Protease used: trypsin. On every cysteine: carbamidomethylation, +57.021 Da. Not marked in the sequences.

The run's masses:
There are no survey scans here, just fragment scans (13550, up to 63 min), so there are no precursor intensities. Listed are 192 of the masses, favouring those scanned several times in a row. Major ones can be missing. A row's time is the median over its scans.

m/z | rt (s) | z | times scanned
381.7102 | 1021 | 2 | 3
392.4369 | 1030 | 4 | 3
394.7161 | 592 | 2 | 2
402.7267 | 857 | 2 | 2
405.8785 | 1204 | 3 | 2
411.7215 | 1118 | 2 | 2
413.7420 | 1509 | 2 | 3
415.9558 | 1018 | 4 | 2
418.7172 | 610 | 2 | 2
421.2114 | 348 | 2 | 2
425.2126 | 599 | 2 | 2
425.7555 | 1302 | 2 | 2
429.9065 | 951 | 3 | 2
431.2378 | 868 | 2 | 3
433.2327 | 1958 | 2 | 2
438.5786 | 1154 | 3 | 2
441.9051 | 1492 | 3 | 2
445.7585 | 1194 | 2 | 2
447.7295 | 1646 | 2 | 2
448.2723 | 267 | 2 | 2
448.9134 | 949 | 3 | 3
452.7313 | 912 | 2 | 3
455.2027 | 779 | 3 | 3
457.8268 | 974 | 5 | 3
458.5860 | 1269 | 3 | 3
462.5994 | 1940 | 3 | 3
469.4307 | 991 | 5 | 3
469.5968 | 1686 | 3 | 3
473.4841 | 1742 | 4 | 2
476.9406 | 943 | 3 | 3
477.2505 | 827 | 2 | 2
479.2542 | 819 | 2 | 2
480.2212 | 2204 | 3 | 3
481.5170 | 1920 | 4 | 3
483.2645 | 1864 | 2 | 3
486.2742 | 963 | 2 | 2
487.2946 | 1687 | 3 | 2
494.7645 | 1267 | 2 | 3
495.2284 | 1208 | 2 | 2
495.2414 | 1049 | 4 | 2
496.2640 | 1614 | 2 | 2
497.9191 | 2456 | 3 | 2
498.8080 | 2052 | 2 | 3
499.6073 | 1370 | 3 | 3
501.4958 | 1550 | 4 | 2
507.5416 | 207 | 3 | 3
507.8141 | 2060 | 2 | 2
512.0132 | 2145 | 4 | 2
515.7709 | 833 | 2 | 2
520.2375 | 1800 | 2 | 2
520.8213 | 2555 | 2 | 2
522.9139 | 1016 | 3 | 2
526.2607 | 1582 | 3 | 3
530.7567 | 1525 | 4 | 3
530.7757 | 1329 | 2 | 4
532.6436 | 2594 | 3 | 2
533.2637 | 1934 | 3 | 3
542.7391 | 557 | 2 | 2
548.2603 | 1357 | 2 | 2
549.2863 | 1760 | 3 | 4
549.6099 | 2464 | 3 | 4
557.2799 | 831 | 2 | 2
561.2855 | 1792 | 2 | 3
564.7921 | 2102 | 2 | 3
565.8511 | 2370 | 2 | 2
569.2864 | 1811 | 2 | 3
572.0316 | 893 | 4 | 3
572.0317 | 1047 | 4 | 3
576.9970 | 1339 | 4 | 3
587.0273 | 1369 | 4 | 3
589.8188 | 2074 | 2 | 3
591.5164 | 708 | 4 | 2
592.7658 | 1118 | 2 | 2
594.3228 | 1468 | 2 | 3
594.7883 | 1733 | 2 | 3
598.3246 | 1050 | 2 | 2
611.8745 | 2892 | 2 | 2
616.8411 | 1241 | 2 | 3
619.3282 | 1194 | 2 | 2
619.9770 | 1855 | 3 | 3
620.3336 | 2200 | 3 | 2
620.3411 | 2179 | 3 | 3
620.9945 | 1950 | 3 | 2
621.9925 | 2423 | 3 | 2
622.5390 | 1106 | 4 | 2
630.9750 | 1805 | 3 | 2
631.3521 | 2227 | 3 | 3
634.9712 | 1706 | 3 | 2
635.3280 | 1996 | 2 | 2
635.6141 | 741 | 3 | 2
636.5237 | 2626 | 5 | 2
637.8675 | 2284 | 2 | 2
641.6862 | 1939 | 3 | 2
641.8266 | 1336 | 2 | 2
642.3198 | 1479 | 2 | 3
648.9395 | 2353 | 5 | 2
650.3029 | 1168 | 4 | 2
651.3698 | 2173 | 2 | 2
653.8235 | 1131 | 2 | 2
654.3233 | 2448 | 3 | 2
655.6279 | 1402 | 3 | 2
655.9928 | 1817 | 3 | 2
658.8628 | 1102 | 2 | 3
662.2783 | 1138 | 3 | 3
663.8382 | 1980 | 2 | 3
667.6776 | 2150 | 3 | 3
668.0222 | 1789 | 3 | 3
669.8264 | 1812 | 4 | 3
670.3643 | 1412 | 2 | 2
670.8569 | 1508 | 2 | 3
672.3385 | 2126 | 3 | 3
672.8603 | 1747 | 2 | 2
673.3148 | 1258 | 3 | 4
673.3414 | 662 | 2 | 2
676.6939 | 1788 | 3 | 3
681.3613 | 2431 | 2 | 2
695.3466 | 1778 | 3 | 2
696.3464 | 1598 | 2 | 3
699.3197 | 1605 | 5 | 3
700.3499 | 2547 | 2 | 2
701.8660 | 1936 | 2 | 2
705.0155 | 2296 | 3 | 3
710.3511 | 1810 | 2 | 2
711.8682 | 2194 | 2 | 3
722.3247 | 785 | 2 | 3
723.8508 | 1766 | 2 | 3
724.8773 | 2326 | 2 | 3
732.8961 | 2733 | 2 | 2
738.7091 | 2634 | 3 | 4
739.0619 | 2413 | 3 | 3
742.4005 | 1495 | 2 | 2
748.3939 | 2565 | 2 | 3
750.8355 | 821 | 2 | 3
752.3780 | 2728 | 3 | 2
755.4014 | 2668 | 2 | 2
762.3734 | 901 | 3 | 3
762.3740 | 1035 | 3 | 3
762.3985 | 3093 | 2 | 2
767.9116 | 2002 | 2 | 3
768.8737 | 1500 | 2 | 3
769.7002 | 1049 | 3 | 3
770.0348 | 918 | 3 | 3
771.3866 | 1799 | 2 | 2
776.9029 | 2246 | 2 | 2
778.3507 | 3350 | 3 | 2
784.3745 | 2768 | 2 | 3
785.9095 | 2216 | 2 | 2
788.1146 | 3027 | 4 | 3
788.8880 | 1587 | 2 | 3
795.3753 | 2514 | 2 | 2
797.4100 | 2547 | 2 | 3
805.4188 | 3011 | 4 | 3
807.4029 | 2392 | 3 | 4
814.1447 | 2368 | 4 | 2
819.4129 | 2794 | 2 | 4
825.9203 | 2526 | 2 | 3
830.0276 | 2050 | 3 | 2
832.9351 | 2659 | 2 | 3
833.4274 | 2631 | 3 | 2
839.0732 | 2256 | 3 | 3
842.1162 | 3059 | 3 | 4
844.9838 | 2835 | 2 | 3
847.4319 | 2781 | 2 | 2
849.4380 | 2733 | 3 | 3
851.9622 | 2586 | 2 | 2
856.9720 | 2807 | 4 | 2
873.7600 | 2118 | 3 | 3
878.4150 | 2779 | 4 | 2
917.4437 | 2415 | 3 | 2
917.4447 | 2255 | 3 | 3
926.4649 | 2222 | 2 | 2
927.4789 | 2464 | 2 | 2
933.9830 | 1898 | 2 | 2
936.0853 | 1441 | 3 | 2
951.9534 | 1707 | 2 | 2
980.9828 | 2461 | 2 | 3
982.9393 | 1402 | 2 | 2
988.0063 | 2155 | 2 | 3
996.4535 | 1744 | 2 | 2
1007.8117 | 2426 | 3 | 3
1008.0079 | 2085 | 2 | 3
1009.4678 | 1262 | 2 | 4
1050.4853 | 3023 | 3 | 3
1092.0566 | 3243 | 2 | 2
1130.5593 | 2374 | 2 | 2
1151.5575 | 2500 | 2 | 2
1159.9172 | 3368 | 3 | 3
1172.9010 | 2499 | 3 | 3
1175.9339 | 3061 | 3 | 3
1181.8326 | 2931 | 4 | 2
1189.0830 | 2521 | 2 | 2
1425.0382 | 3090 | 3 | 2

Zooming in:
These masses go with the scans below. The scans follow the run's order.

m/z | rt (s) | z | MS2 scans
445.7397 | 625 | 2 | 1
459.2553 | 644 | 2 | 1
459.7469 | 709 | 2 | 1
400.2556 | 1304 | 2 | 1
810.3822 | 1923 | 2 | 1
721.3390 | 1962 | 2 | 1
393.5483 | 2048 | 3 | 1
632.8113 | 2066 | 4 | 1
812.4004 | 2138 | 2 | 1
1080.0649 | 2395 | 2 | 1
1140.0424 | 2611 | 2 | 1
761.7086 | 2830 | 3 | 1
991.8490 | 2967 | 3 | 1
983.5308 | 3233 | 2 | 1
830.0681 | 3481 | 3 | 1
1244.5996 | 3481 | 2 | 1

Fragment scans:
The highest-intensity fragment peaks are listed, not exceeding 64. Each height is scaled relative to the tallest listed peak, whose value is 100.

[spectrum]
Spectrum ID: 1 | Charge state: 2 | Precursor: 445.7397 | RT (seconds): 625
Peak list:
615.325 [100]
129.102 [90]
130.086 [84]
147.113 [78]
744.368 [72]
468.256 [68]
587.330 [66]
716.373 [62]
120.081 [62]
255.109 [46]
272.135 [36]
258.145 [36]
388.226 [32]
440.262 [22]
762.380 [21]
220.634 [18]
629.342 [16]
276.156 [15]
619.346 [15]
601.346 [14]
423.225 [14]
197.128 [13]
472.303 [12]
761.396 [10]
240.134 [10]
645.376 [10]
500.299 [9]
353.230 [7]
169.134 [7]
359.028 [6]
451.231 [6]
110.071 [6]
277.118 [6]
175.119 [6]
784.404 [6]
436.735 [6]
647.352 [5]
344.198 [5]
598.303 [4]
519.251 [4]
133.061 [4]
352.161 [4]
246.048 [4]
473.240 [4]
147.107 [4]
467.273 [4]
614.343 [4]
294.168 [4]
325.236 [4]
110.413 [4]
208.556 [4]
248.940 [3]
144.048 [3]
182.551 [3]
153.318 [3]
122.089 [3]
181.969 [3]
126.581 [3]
Likeliest peptide: DRPVFEK, 98%
Fragment assignments: 120.081 -> Imm-F | 129.102 -> y1-H2O | 130.086 -> y1-NH3 | 147.113 -> y1 | 169.134 -> internal PV-CO | 197.128 -> internal PV | 255.109 -> b2-NH3 | 258.145 -> y2-H2O | 272.135 -> b2 | 276.156 -> y2 | 277.118 -> internal FE | 344.198 -> internal PVF | 352.161 -> b3-NH3 | 353.230 -> internal RPV | 388.226 -> y6++ | 423.225 -> y3 | 436.735 -> precursor-H2O++ | 440.262 -> a4 | 451.231 -> b4-NH3 | 468.256 -> b4 | 473.240 -> internal PVFE | 500.299 -> internal RPVF | 587.330 -> a5 | 598.303 -> b5-NH3 | 615.325 -> b5 | 619.346 -> y5 | 716.373 -> a6 | 744.368 -> b6

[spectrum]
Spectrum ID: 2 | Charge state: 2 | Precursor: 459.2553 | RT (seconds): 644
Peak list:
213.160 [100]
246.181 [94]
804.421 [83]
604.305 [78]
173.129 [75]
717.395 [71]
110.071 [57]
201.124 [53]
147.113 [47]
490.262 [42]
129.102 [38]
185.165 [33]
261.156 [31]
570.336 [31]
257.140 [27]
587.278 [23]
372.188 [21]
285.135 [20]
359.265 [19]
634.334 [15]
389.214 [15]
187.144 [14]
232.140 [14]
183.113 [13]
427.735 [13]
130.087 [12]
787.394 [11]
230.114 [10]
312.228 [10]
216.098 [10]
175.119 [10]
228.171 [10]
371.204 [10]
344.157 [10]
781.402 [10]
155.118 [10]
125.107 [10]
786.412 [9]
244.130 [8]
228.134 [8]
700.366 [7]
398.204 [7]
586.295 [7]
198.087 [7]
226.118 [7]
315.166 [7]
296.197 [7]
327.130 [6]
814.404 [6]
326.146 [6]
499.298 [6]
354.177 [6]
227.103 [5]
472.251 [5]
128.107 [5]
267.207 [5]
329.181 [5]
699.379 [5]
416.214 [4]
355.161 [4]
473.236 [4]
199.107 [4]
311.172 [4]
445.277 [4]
Likeliest peptide: LSINTQNK, 99%
Fragment assignments: 129.102 -> y1-H2O | 130.087 -> y1-NH3 | 147.113 -> y1 | 173.129 -> a2 | 183.113 -> b2-H2O | 198.087 -> internal NT-H2O | 201.124 -> b2 | 216.098 -> internal NT | 228.134 -> internal IN | 230.114 -> internal TQ | 244.130 -> y2-NH3 | 261.156 -> y2 | 296.197 -> b3-H2O | 311.172 -> internal INT-H2O | 315.166 -> internal SIN | 326.146 -> internal NTQ-H2O | 329.181 -> internal INT | 344.157 -> internal NTQ | 371.204 -> y3-H2O | 372.188 -> y3-NH3 | 389.214 -> y3 | 416.214 -> internal SINT | 472.251 -> y4-H2O | 473.236 -> y4-NH3 | 490.262 -> y4 | 586.295 -> y5-H2O | 587.278 -> y5-NH3 | 604.305 -> y5 | 699.379 -> y6-H2O | 700.366 -> y6-NH3 | 717.395 -> y6 | 786.412 -> y7-H2O | 787.394 -> y7-NH3 | 804.421 -> y7

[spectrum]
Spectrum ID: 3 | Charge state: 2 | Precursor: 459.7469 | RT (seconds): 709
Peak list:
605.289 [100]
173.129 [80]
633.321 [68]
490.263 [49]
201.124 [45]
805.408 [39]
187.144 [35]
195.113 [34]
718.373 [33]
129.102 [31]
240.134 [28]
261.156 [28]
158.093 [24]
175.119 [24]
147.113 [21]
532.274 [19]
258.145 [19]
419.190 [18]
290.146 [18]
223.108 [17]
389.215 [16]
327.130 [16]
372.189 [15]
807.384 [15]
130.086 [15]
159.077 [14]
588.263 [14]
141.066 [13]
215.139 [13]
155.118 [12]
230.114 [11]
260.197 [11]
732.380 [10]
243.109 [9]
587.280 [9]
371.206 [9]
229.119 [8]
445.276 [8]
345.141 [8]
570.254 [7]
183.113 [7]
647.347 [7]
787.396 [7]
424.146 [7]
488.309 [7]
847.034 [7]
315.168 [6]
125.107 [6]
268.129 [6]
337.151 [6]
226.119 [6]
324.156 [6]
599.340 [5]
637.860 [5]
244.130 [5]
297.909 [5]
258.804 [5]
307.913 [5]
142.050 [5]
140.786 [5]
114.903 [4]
Against scan 2, the neutral mass is about 0.98 Da heavier. Recurring here: scan 2's b2, y1, y2, y3 and y4. Moved by the same mass: scan 2's y5 to 605.289, y6 to 718.373, y7 to 805.408.
Likeliest peptide: LSIN[Deamidated]TQNK, 99%
Fragment assignments: 129.102 -> y1-H2O | 130.086 -> y1-NH3 | 147.113 -> y1 | 173.129 -> a2 | 183.113 -> b2-H2O | 201.124 -> b2 | 229.119 -> internal IN[Deamidated] | 230.114 -> internal TQ | 243.109 -> internal QN | 244.130 -> y2-NH3 | 261.156 -> y2 | 327.130 -> internal N[Deamidated]TQ-H2O | 345.141 -> internal N[Deamidated]TQ | 371.206 -> y3-H2O | 372.189 -> y3-NH3 | 389.215 -> y3 | 490.263 -> y4 | 587.280 -> y5-H2O | 588.263 -> y5-NH3 | 605.289 -> y5 | 718.373 -> y6 | 787.396 -> y7-H2O | 805.408 -> y7

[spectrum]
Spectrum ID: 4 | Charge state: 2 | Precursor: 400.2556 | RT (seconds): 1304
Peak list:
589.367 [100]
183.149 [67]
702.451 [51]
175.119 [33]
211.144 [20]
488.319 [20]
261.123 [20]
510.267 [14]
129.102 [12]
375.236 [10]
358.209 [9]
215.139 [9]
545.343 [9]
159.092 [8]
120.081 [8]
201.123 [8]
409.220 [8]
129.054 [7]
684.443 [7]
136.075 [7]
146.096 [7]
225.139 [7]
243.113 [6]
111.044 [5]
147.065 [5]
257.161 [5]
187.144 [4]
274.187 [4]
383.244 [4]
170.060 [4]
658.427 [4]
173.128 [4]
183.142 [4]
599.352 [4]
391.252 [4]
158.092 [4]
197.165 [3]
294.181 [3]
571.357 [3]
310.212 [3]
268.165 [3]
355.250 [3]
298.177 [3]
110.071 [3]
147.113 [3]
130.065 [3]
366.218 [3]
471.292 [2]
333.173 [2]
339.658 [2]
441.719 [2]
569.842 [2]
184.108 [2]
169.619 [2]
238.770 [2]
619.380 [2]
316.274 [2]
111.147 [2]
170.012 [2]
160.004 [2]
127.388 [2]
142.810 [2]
Likeliest peptide: PLTITVR, 99%
Fragment assignments: 158.092 -> y1-NH3 | 173.128 -> internal TV-CO | 175.119 -> y1 | 183.149 -> a2 | 187.144 -> internal LT-CO | 201.123 -> internal TV | 211.144 -> b2 | 215.139 -> internal LT | 257.161 -> y2-NH3 | 274.187 -> y2 | 294.181 -> b3-H2O | 358.209 -> y3-NH3 | 375.236 -> y3 | 391.252 -> precursor-H2O++ | 471.292 -> y4-NH3 | 488.319 -> y4 | 571.357 -> y5-H2O | 589.367 -> y5 | 684.443 -> y6-H2O | 702.451 -> y6

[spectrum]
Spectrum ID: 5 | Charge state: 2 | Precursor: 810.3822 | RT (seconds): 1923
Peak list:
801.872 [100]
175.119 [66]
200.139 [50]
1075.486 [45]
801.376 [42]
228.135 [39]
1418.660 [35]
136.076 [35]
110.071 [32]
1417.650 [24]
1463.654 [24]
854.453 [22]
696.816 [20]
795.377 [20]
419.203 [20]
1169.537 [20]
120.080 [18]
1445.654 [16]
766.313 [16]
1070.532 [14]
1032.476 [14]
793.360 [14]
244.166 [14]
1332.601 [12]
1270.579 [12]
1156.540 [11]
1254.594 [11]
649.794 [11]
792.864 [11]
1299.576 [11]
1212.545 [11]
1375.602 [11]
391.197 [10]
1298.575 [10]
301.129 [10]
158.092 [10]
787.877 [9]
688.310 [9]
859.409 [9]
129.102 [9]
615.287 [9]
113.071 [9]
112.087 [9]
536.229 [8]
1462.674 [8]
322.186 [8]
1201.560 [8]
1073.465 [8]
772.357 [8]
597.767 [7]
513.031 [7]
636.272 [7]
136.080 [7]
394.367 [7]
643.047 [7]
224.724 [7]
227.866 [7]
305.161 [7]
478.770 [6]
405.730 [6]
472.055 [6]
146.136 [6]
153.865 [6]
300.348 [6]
Likeliest peptide: NLYHSEAFSINFR with a sodium ion in place of a proton (+21.982 Da); the site is not settled, 90%
Fragment assignments: 110.071 -> Imm-H | 112.087 -> Imm-R-NH3 | 120.080 -> Imm-F | 136.076 -> Imm-Y | 158.092 -> y1-NH3 | 175.119 -> y1 | 200.139 -> a2 | 228.135 -> b2 | 301.129 -> internal YH | 305.161 -> y2-NH3 | 322.186 -> y2 | 391.197 -> b3 | 419.203 -> y3-NH3 | 536.229 -> b9++ | 615.287 -> b5 | 649.794 -> b11++ | 688.310 -> y11-NH3++ | 696.816 -> y11++ | 766.313 -> b6 | 801.376 -> precursor-H2O++ | 801.872 -> precursor-NH3++ | 854.453 -> y7 | 1075.486 -> y9-NH3 | 1212.545 -> y10-NH3 | 1270.579 -> a11 | 1298.575 -> b11 | 1299.576 -> b11 M+1 | 1375.602 -> y11-NH3 | 1417.650 -> a12 | 1418.660 -> a12 M+1 | 1445.654 -> b12

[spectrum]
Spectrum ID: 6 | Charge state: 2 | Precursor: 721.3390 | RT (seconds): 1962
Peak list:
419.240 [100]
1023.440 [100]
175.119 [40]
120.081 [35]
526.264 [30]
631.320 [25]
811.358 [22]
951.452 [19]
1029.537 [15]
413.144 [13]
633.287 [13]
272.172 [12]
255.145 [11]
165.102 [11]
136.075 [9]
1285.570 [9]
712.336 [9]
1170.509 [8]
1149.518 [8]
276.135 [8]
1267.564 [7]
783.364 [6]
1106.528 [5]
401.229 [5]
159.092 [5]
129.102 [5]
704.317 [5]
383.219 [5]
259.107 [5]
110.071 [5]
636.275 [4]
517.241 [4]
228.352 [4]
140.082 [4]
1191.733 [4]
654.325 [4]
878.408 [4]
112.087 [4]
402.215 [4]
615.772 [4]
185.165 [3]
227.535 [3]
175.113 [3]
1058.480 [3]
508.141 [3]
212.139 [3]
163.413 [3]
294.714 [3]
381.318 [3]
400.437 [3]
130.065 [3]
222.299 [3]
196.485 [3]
Likeliest peptide: FQDGVLEPDFPR with a sodium ion in place of a proton (+21.982 Da); the site is not settled, 90%
Fragment assignments: 112.087 -> Imm-R-NH3 | 120.081 -> Imm-F | 175.119 -> y1 | 255.145 -> y2-NH3 | 259.107 -> b2-NH3 | 272.172 -> y2 | 276.135 -> b2 | 401.229 -> y3-H2O | 402.215 -> y3-NH3 | 413.144 -> b3 | 419.240 -> y3 | 517.241 -> y4-NH3 | 631.320 -> y5 | 712.336 -> precursor-H2O++ | 783.364 -> a7 | 811.358 -> b7 | 1023.440 -> b9 | 1029.537 -> y9 | 1149.518 -> y10-NH3 | 1170.509 -> b10 | 1267.564 -> b11

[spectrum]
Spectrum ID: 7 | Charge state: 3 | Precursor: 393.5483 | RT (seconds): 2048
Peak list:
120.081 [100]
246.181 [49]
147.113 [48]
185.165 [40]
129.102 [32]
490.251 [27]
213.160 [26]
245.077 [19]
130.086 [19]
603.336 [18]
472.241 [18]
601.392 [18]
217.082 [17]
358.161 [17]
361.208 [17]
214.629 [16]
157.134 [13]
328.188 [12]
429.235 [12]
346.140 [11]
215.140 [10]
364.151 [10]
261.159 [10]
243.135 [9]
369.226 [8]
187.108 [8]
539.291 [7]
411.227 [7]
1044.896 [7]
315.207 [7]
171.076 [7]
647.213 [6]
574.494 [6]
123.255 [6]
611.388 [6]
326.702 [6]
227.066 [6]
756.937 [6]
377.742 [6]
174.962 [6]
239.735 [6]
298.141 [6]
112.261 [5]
Likeliest peptide: LVDTFLEDVK, 99%
Fragment assignments: 120.081 -> Imm-F | 129.102 -> y1-H2O | 130.086 -> y1-NH3 | 147.113 -> y1 | 185.165 -> a2 | 213.160 -> b2 | 215.140 -> internal LE-CO | 217.082 -> internal DT | 227.066 -> internal ED-H2O | 243.135 -> internal LE | 245.077 -> internal ED | 246.181 -> y2 | 261.159 -> internal FL | 328.188 -> b3 | 346.140 -> internal DTF-H2O | 358.161 -> internal LED | 361.208 -> y3 | 364.151 -> internal DTF | 411.227 -> b4-H2O | 429.235 -> b4 | 472.241 -> y4-H2O | 490.251 -> y4 | 603.336 -> y5

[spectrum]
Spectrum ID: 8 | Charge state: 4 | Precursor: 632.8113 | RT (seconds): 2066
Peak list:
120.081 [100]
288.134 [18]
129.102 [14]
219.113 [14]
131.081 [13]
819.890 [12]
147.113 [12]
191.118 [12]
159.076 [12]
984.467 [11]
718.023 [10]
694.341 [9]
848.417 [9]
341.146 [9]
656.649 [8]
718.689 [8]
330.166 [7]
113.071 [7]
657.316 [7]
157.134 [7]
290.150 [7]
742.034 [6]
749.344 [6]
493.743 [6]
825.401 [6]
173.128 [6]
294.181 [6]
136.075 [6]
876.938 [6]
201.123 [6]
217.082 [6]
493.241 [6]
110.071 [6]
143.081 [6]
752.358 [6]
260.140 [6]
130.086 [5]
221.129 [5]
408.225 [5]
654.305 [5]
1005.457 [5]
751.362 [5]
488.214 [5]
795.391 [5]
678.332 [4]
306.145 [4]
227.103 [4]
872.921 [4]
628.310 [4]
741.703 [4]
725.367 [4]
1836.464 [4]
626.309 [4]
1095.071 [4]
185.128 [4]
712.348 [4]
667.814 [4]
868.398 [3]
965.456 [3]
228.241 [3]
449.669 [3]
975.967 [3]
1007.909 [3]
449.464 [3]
Likeliest peptide: GTFAALSELHCDKLHVDPENFK, 99%
Fragment assignments: 110.071 -> Imm-H | 120.081 -> Imm-F | 129.102 -> y1-H2O | 130.086 -> y1-NH3 | 131.081 -> a2 | 143.081 -> internal AA | 147.113 -> y1 | 157.134 -> internal AL-CO | 159.076 -> b2 | 173.128 -> internal LS-CO | 185.128 -> internal AL | 191.118 -> internal FA-CO | 201.123 -> internal LS | 217.082 -> internal SE | 219.113 -> internal FA | 227.103 -> internal PE | 288.134 -> b3-H2O | 290.150 -> internal FAA | 294.181 -> y2 | 306.145 -> b3 | 330.166 -> internal LSE | 341.146 -> internal PEN | 408.225 -> y3 | 488.214 -> internal PENF | 493.241 -> y8++ | 493.743 -> y8++ M+1 | 628.310 -> precursor-H2O++++ | 656.649 -> y16+++ | 694.341 -> y17+++ | 718.023 -> y18+++ | 741.703 -> y19+++ | 742.034 -> y19+++ M+1 | 749.344 -> y6 | 751.362 -> y12++ | 819.890 -> y13++ | 848.417 -> y7 | 984.467 -> y16++

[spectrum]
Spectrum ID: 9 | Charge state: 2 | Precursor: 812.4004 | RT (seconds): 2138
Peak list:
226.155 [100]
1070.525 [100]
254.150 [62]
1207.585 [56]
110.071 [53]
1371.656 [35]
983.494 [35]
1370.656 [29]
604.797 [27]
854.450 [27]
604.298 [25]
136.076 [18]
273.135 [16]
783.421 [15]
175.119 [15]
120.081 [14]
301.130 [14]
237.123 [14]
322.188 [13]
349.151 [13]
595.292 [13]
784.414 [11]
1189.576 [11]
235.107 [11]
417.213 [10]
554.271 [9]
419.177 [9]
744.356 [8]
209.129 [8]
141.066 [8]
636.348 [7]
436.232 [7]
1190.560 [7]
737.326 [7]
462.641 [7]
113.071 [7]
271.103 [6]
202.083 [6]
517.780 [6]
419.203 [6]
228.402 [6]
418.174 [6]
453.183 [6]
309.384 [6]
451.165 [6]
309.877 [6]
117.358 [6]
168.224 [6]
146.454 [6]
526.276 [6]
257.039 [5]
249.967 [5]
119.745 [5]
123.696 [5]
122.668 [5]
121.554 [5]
Against scan 5, this peptide measures about 4.04 Da heavier. Recurring here: scan 5's y1, y2 and y7.
Likeliest peptide: [Delta:H(2)C(2)]-NLYHSEAFSINFR, 90%
Fragment assignments: 110.071 -> Imm-H | 113.071 -> a1 | 120.081 -> Imm-F | 136.076 -> Imm-Y | 141.066 -> b1 | 175.119 -> y1 | 226.155 -> a2 | 235.107 -> internal FS | 237.123 -> b2-NH3 | 254.150 -> b2 | 273.135 -> internal YH-CO | 301.130 -> internal YH | 322.188 -> y2 | 417.213 -> b3 | 419.203 -> y3-NH3 | 436.232 -> y3 | 526.276 -> a4 | 554.271 -> b4 | 595.292 -> y10-H2O++ | 604.298 -> y10++ | 604.797 -> y10++ M+1 | 636.348 -> y5 | 783.421 -> y6 | 854.450 -> y7 | 983.494 -> y8 | 1070.525 -> y9 | 1189.576 -> y10-H2O | 1190.560 -> y10-NH3 | 1207.585 -> y10 | 1370.656 -> y11 | 1371.656 -> y11 M+1

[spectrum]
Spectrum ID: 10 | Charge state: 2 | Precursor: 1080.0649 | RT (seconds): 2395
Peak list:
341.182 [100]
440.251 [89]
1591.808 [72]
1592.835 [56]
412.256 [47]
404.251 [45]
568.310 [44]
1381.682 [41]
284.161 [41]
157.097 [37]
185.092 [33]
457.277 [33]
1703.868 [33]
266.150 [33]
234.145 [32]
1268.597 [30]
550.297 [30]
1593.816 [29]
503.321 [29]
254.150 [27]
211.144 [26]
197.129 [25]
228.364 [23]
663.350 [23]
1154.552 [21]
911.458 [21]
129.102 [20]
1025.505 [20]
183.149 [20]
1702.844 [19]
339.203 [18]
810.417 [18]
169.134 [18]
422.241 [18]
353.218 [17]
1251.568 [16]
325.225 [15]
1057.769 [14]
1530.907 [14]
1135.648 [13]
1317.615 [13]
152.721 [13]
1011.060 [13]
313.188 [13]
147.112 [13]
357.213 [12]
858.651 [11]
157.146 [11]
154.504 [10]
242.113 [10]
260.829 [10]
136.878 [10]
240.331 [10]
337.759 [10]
Likeliest peptide: SPVGVQPILNENTFCVGLSK, 99%
Fragment assignments: 129.102 -> y1-H2O | 147.112 -> y1 | 157.097 -> a2 | 169.134 -> internal PV-CO | 183.149 -> internal PI-CO | 185.092 -> b2 | 197.129 -> internal PV | 211.144 -> internal PI | 234.145 -> y2 | 254.150 -> internal PVG | 266.150 -> b3-H2O | 284.161 -> b3 | 313.188 -> a4 | 339.203 -> internal QPI | 341.182 -> b4 | 353.218 -> internal PVGV | 357.213 -> internal VGLS | 404.251 -> y4 | 412.256 -> a5 | 422.241 -> b5-H2O | 440.251 -> b5 | 503.321 -> y5 | 550.297 -> b6-H2O | 568.310 -> b6 | 663.350 -> y6 | 810.417 -> y7 | 911.458 -> y8 | 1025.505 -> y9 | 1154.552 -> y10 | 1251.568 -> y11-NH3 | 1268.597 -> y11 | 1381.682 -> y12 | 1591.808 -> y14 | 1702.844 -> y15-NH3

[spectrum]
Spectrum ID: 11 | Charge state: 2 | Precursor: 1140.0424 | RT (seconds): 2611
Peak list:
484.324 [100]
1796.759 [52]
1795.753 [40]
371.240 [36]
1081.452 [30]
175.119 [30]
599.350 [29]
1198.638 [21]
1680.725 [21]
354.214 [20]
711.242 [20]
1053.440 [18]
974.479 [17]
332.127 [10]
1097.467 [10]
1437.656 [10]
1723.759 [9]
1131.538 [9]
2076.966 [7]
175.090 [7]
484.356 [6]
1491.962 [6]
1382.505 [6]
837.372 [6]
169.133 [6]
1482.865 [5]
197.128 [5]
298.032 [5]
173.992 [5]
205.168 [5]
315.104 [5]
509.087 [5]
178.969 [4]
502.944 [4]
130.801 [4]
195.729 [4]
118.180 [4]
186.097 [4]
Likeliest peptide: AMELLQEEDLIEEDDIPVR and a sodium ion in place of a proton (+21.982 Da), position not fixed by the fragments, 40%; something else, 60%
Fragment assignments: 169.133 -> internal PV-CO | 175.090 -> a2 | 175.119 -> y1 | 197.128 -> internal PV | 332.127 -> b3 | 354.214 -> y3-NH3 | 371.240 -> y3 | 484.324 -> y4 | 599.350 -> y5 | 837.372 -> b7 | 974.479 -> y16++ | 1081.452 -> b9 | 1198.638 -> y10 | 1680.725 -> b14 | 1795.753 -> b15 | 1796.759 -> b15 M+1

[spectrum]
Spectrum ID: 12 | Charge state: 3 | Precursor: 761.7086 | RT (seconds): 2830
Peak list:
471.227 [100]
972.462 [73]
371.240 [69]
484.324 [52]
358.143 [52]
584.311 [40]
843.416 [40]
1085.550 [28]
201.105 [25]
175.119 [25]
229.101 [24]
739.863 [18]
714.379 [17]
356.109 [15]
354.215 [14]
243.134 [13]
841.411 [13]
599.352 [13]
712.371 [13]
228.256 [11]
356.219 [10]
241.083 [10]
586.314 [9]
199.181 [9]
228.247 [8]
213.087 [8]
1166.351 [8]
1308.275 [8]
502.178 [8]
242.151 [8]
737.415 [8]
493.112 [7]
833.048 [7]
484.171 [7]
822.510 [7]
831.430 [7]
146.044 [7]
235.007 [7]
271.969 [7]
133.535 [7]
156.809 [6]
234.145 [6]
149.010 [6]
Likeliest peptide: [Delta:H(2)C(2)]-AMELLQEEDLIEEDDIPVR, 90%
Fragment assignments: 175.119 -> y1 | 201.105 -> a2 | 229.101 -> b2 | 242.151 -> internal LQ | 243.134 -> internal EL | 354.215 -> y3-NH3 | 356.219 -> internal ELL | 358.143 -> b3 | 371.240 -> y3 | 471.227 -> b4 | 484.324 -> y4 | 502.178 -> internal QEED | 584.311 -> b5 | 599.352 -> y5 | 712.371 -> b6 | 714.379 -> y6 | 841.411 -> b7 | 843.416 -> y7 | 972.462 -> y8 | 1085.550 -> y9

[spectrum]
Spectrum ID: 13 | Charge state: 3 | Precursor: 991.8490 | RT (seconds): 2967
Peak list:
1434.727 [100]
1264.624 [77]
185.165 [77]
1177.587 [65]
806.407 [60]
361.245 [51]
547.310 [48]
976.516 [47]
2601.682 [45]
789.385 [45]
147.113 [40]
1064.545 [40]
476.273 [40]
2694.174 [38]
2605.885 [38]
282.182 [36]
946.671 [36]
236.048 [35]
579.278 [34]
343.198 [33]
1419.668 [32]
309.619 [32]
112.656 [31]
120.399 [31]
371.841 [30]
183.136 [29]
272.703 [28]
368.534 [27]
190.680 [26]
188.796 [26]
Likeliest peptide: VLPDSLTTWEIQGVGISNSGICVADTLK, 90%
Fragment assignments: 147.113 -> y1 | 185.165 -> a2 | 361.245 -> y3 | 476.273 -> y4 | 547.310 -> y5 | 789.385 -> y7-NH3 | 806.407 -> y7 | 976.516 -> y9 | 1177.587 -> y11 | 1264.624 -> y12 | 1434.727 -> y14

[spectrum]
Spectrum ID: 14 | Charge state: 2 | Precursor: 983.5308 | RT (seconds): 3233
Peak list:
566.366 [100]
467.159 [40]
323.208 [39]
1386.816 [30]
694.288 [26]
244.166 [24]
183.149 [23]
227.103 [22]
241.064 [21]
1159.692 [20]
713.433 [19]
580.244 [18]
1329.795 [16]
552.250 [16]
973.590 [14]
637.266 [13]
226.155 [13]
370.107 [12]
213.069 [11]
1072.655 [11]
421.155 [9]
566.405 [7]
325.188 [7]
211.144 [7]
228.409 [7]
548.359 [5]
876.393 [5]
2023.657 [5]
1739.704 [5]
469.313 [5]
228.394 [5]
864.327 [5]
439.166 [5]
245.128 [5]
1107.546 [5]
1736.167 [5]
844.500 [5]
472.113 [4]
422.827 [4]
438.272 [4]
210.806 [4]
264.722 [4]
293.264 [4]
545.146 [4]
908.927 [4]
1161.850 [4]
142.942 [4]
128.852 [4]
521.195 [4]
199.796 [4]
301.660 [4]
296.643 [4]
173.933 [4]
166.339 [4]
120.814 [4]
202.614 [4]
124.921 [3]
Likeliest peptide: no reliable match

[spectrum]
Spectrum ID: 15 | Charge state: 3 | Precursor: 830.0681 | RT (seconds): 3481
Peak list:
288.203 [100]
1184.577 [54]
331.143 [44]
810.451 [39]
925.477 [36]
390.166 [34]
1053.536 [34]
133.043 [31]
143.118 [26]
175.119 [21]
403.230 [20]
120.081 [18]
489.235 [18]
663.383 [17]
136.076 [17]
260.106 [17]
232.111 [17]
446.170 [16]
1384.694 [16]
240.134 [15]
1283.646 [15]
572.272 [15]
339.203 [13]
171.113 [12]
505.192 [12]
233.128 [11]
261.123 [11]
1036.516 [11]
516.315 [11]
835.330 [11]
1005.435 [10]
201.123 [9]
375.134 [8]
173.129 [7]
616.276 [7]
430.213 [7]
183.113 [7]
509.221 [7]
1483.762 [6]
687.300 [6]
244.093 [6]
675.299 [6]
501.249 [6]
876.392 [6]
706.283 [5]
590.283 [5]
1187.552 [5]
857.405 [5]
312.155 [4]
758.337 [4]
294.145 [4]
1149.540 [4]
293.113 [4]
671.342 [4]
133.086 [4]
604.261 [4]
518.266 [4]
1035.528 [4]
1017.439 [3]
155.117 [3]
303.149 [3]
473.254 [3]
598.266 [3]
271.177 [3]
Likeliest peptide: GICVADPYEVTVMQDFFIDLR, 99%
Fragment assignments: 120.081 -> Imm-F | 133.043 -> Imm-C(cam) | 136.076 -> Imm-Y | 143.118 -> a2 | 171.113 -> b2 | 173.129 -> internal VT-CO | 175.119 -> y1 | 183.113 -> internal VT-H2O | 201.123 -> internal VT | 232.111 -> internal CV-CO | 233.128 -> internal PY-CO | 244.093 -> internal QD | 260.106 -> internal CV | 261.123 -> internal PY | 271.177 -> y2-NH3 | 288.203 -> y2 | 293.113 -> internal YE | 303.149 -> a3 | 331.143 -> b3 | 375.134 -> internal MQD | 390.166 -> internal PYE | 403.230 -> y3 | 430.213 -> b4 | 446.170 -> internal CVAD | 473.254 -> a5 | 489.235 -> internal PYEV | 501.249 -> b5 | 505.192 -> internal DPYE | 516.315 -> y4 | 518.266 -> y8-H2O++ | 590.283 -> internal PYEVT | 598.266 -> b6-H2O | 616.276 -> b6 | 663.383 -> y5 | 810.451 -> y6 | 876.392 -> b8 | 925.477 -> y7 | 1005.435 -> b9 | 1035.528 -> y8-H2O | 1036.516 -> y8-NH3 | 1053.536 -> y8 | 1184.577 -> y9 | 1283.646 -> y10 | 1384.694 -> y11 | 1483.762 -> y12

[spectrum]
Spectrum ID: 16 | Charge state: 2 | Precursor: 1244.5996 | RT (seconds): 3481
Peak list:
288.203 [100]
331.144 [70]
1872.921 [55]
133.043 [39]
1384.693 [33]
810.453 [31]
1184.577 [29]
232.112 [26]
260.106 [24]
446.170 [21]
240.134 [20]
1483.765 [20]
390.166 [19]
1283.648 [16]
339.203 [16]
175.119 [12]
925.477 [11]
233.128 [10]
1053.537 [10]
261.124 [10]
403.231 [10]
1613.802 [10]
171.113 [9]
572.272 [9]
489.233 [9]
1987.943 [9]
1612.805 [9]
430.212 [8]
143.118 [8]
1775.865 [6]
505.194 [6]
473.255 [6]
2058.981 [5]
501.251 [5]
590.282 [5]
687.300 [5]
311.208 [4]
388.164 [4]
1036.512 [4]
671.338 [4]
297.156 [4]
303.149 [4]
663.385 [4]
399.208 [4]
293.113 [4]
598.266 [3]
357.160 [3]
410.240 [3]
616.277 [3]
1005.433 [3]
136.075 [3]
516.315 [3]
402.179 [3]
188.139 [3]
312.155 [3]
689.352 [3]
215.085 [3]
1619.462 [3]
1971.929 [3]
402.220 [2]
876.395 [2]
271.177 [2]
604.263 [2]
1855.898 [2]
The same neutral mass as scan 15, in a different charge state and at about the same time. Recurring here: scan 15's y5, y6, y7, y8, y9, y10, y11 and y12.
Likeliest peptide: GICVADPYEVTVMQDFFIDLR, 99%
Fragment assignments: 133.043 -> Imm-C(cam) | 136.075 -> Imm-Y | 143.118 -> a2 | 171.113 -> b2 | 175.119 -> y1 | 232.112 -> internal CV-CO | 233.128 -> internal PY-CO | 260.106 -> internal CV | 261.124 -> internal PY | 271.177 -> y2-NH3 | 288.203 -> y2 | 293.113 -> internal YE | 303.149 -> a3 | 331.144 -> b3 | 390.166 -> internal PYE | 402.220 -> a4 | 403.231 -> y3 | 430.212 -> b4 | 446.170 -> internal CVAD | 473.255 -> a5 | 489.233 -> internal PYEV | 501.251 -> b5 | 505.194 -> internal DPYE | 516.315 -> y4 | 590.282 -> internal PYEVT | 598.266 -> b6-H2O | 616.277 -> b6 | 663.385 -> y5 | 689.352 -> internal PYEVTV | 810.453 -> y6 | 876.395 -> b8 | 925.477 -> y7 | 1005.433 -> b9 | 1036.512 -> y8-NH3 | 1053.537 -> y8 | 1184.577 -> y9 | 1283.648 -> y10 | 1384.693 -> y11 | 1483.765 -> y12 | 1612.805 -> y13 | 1613.802 -> y13 M+1 | 1775.865 -> y14 | 1855.898 -> y15-NH3 | 1872.921 -> y15 | 1987.943 -> y16 | 2058.981 -> y17

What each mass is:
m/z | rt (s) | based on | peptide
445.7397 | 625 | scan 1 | DRPVFEK
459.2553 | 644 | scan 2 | LSINTQNK
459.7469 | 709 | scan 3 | LSIN[Deamidated]TQNK
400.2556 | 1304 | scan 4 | PLTITVR
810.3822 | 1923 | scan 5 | NLYHSEAFSINFR with a sodium ion in place of a proton (+21.982 Da) (unlocalised)
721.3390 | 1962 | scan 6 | FQDGVLEPDFPR with a sodium ion in place of a proton (+21.982 Da); the site is not settled
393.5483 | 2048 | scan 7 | LVDTFLEDVK
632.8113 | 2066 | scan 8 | GTFAALSELHCDKLHVDPENFK
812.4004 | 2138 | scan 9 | [Delta:H(2)C(2)]-NLYHSEAFSINFR
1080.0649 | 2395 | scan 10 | SPVGVQPILNENTFCVGLSK
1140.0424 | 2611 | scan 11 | AMELLQEEDLIEEDDIPVR and a sodium ion in place of a proton (+21.982 Da), position not fixed by the fragments (only a guess)
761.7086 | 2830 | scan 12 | [Delta:H(2)C(2)]-AMELLQEEDLIEEDDIPVR
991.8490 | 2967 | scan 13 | VLPDSLTTWEIQGVGISNSGICVADTLK
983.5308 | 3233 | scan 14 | unknown
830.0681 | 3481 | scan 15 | GICVADPYEVTVMQDFFIDLR
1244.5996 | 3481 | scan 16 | GICVADPYEVTVMQDFFIDLR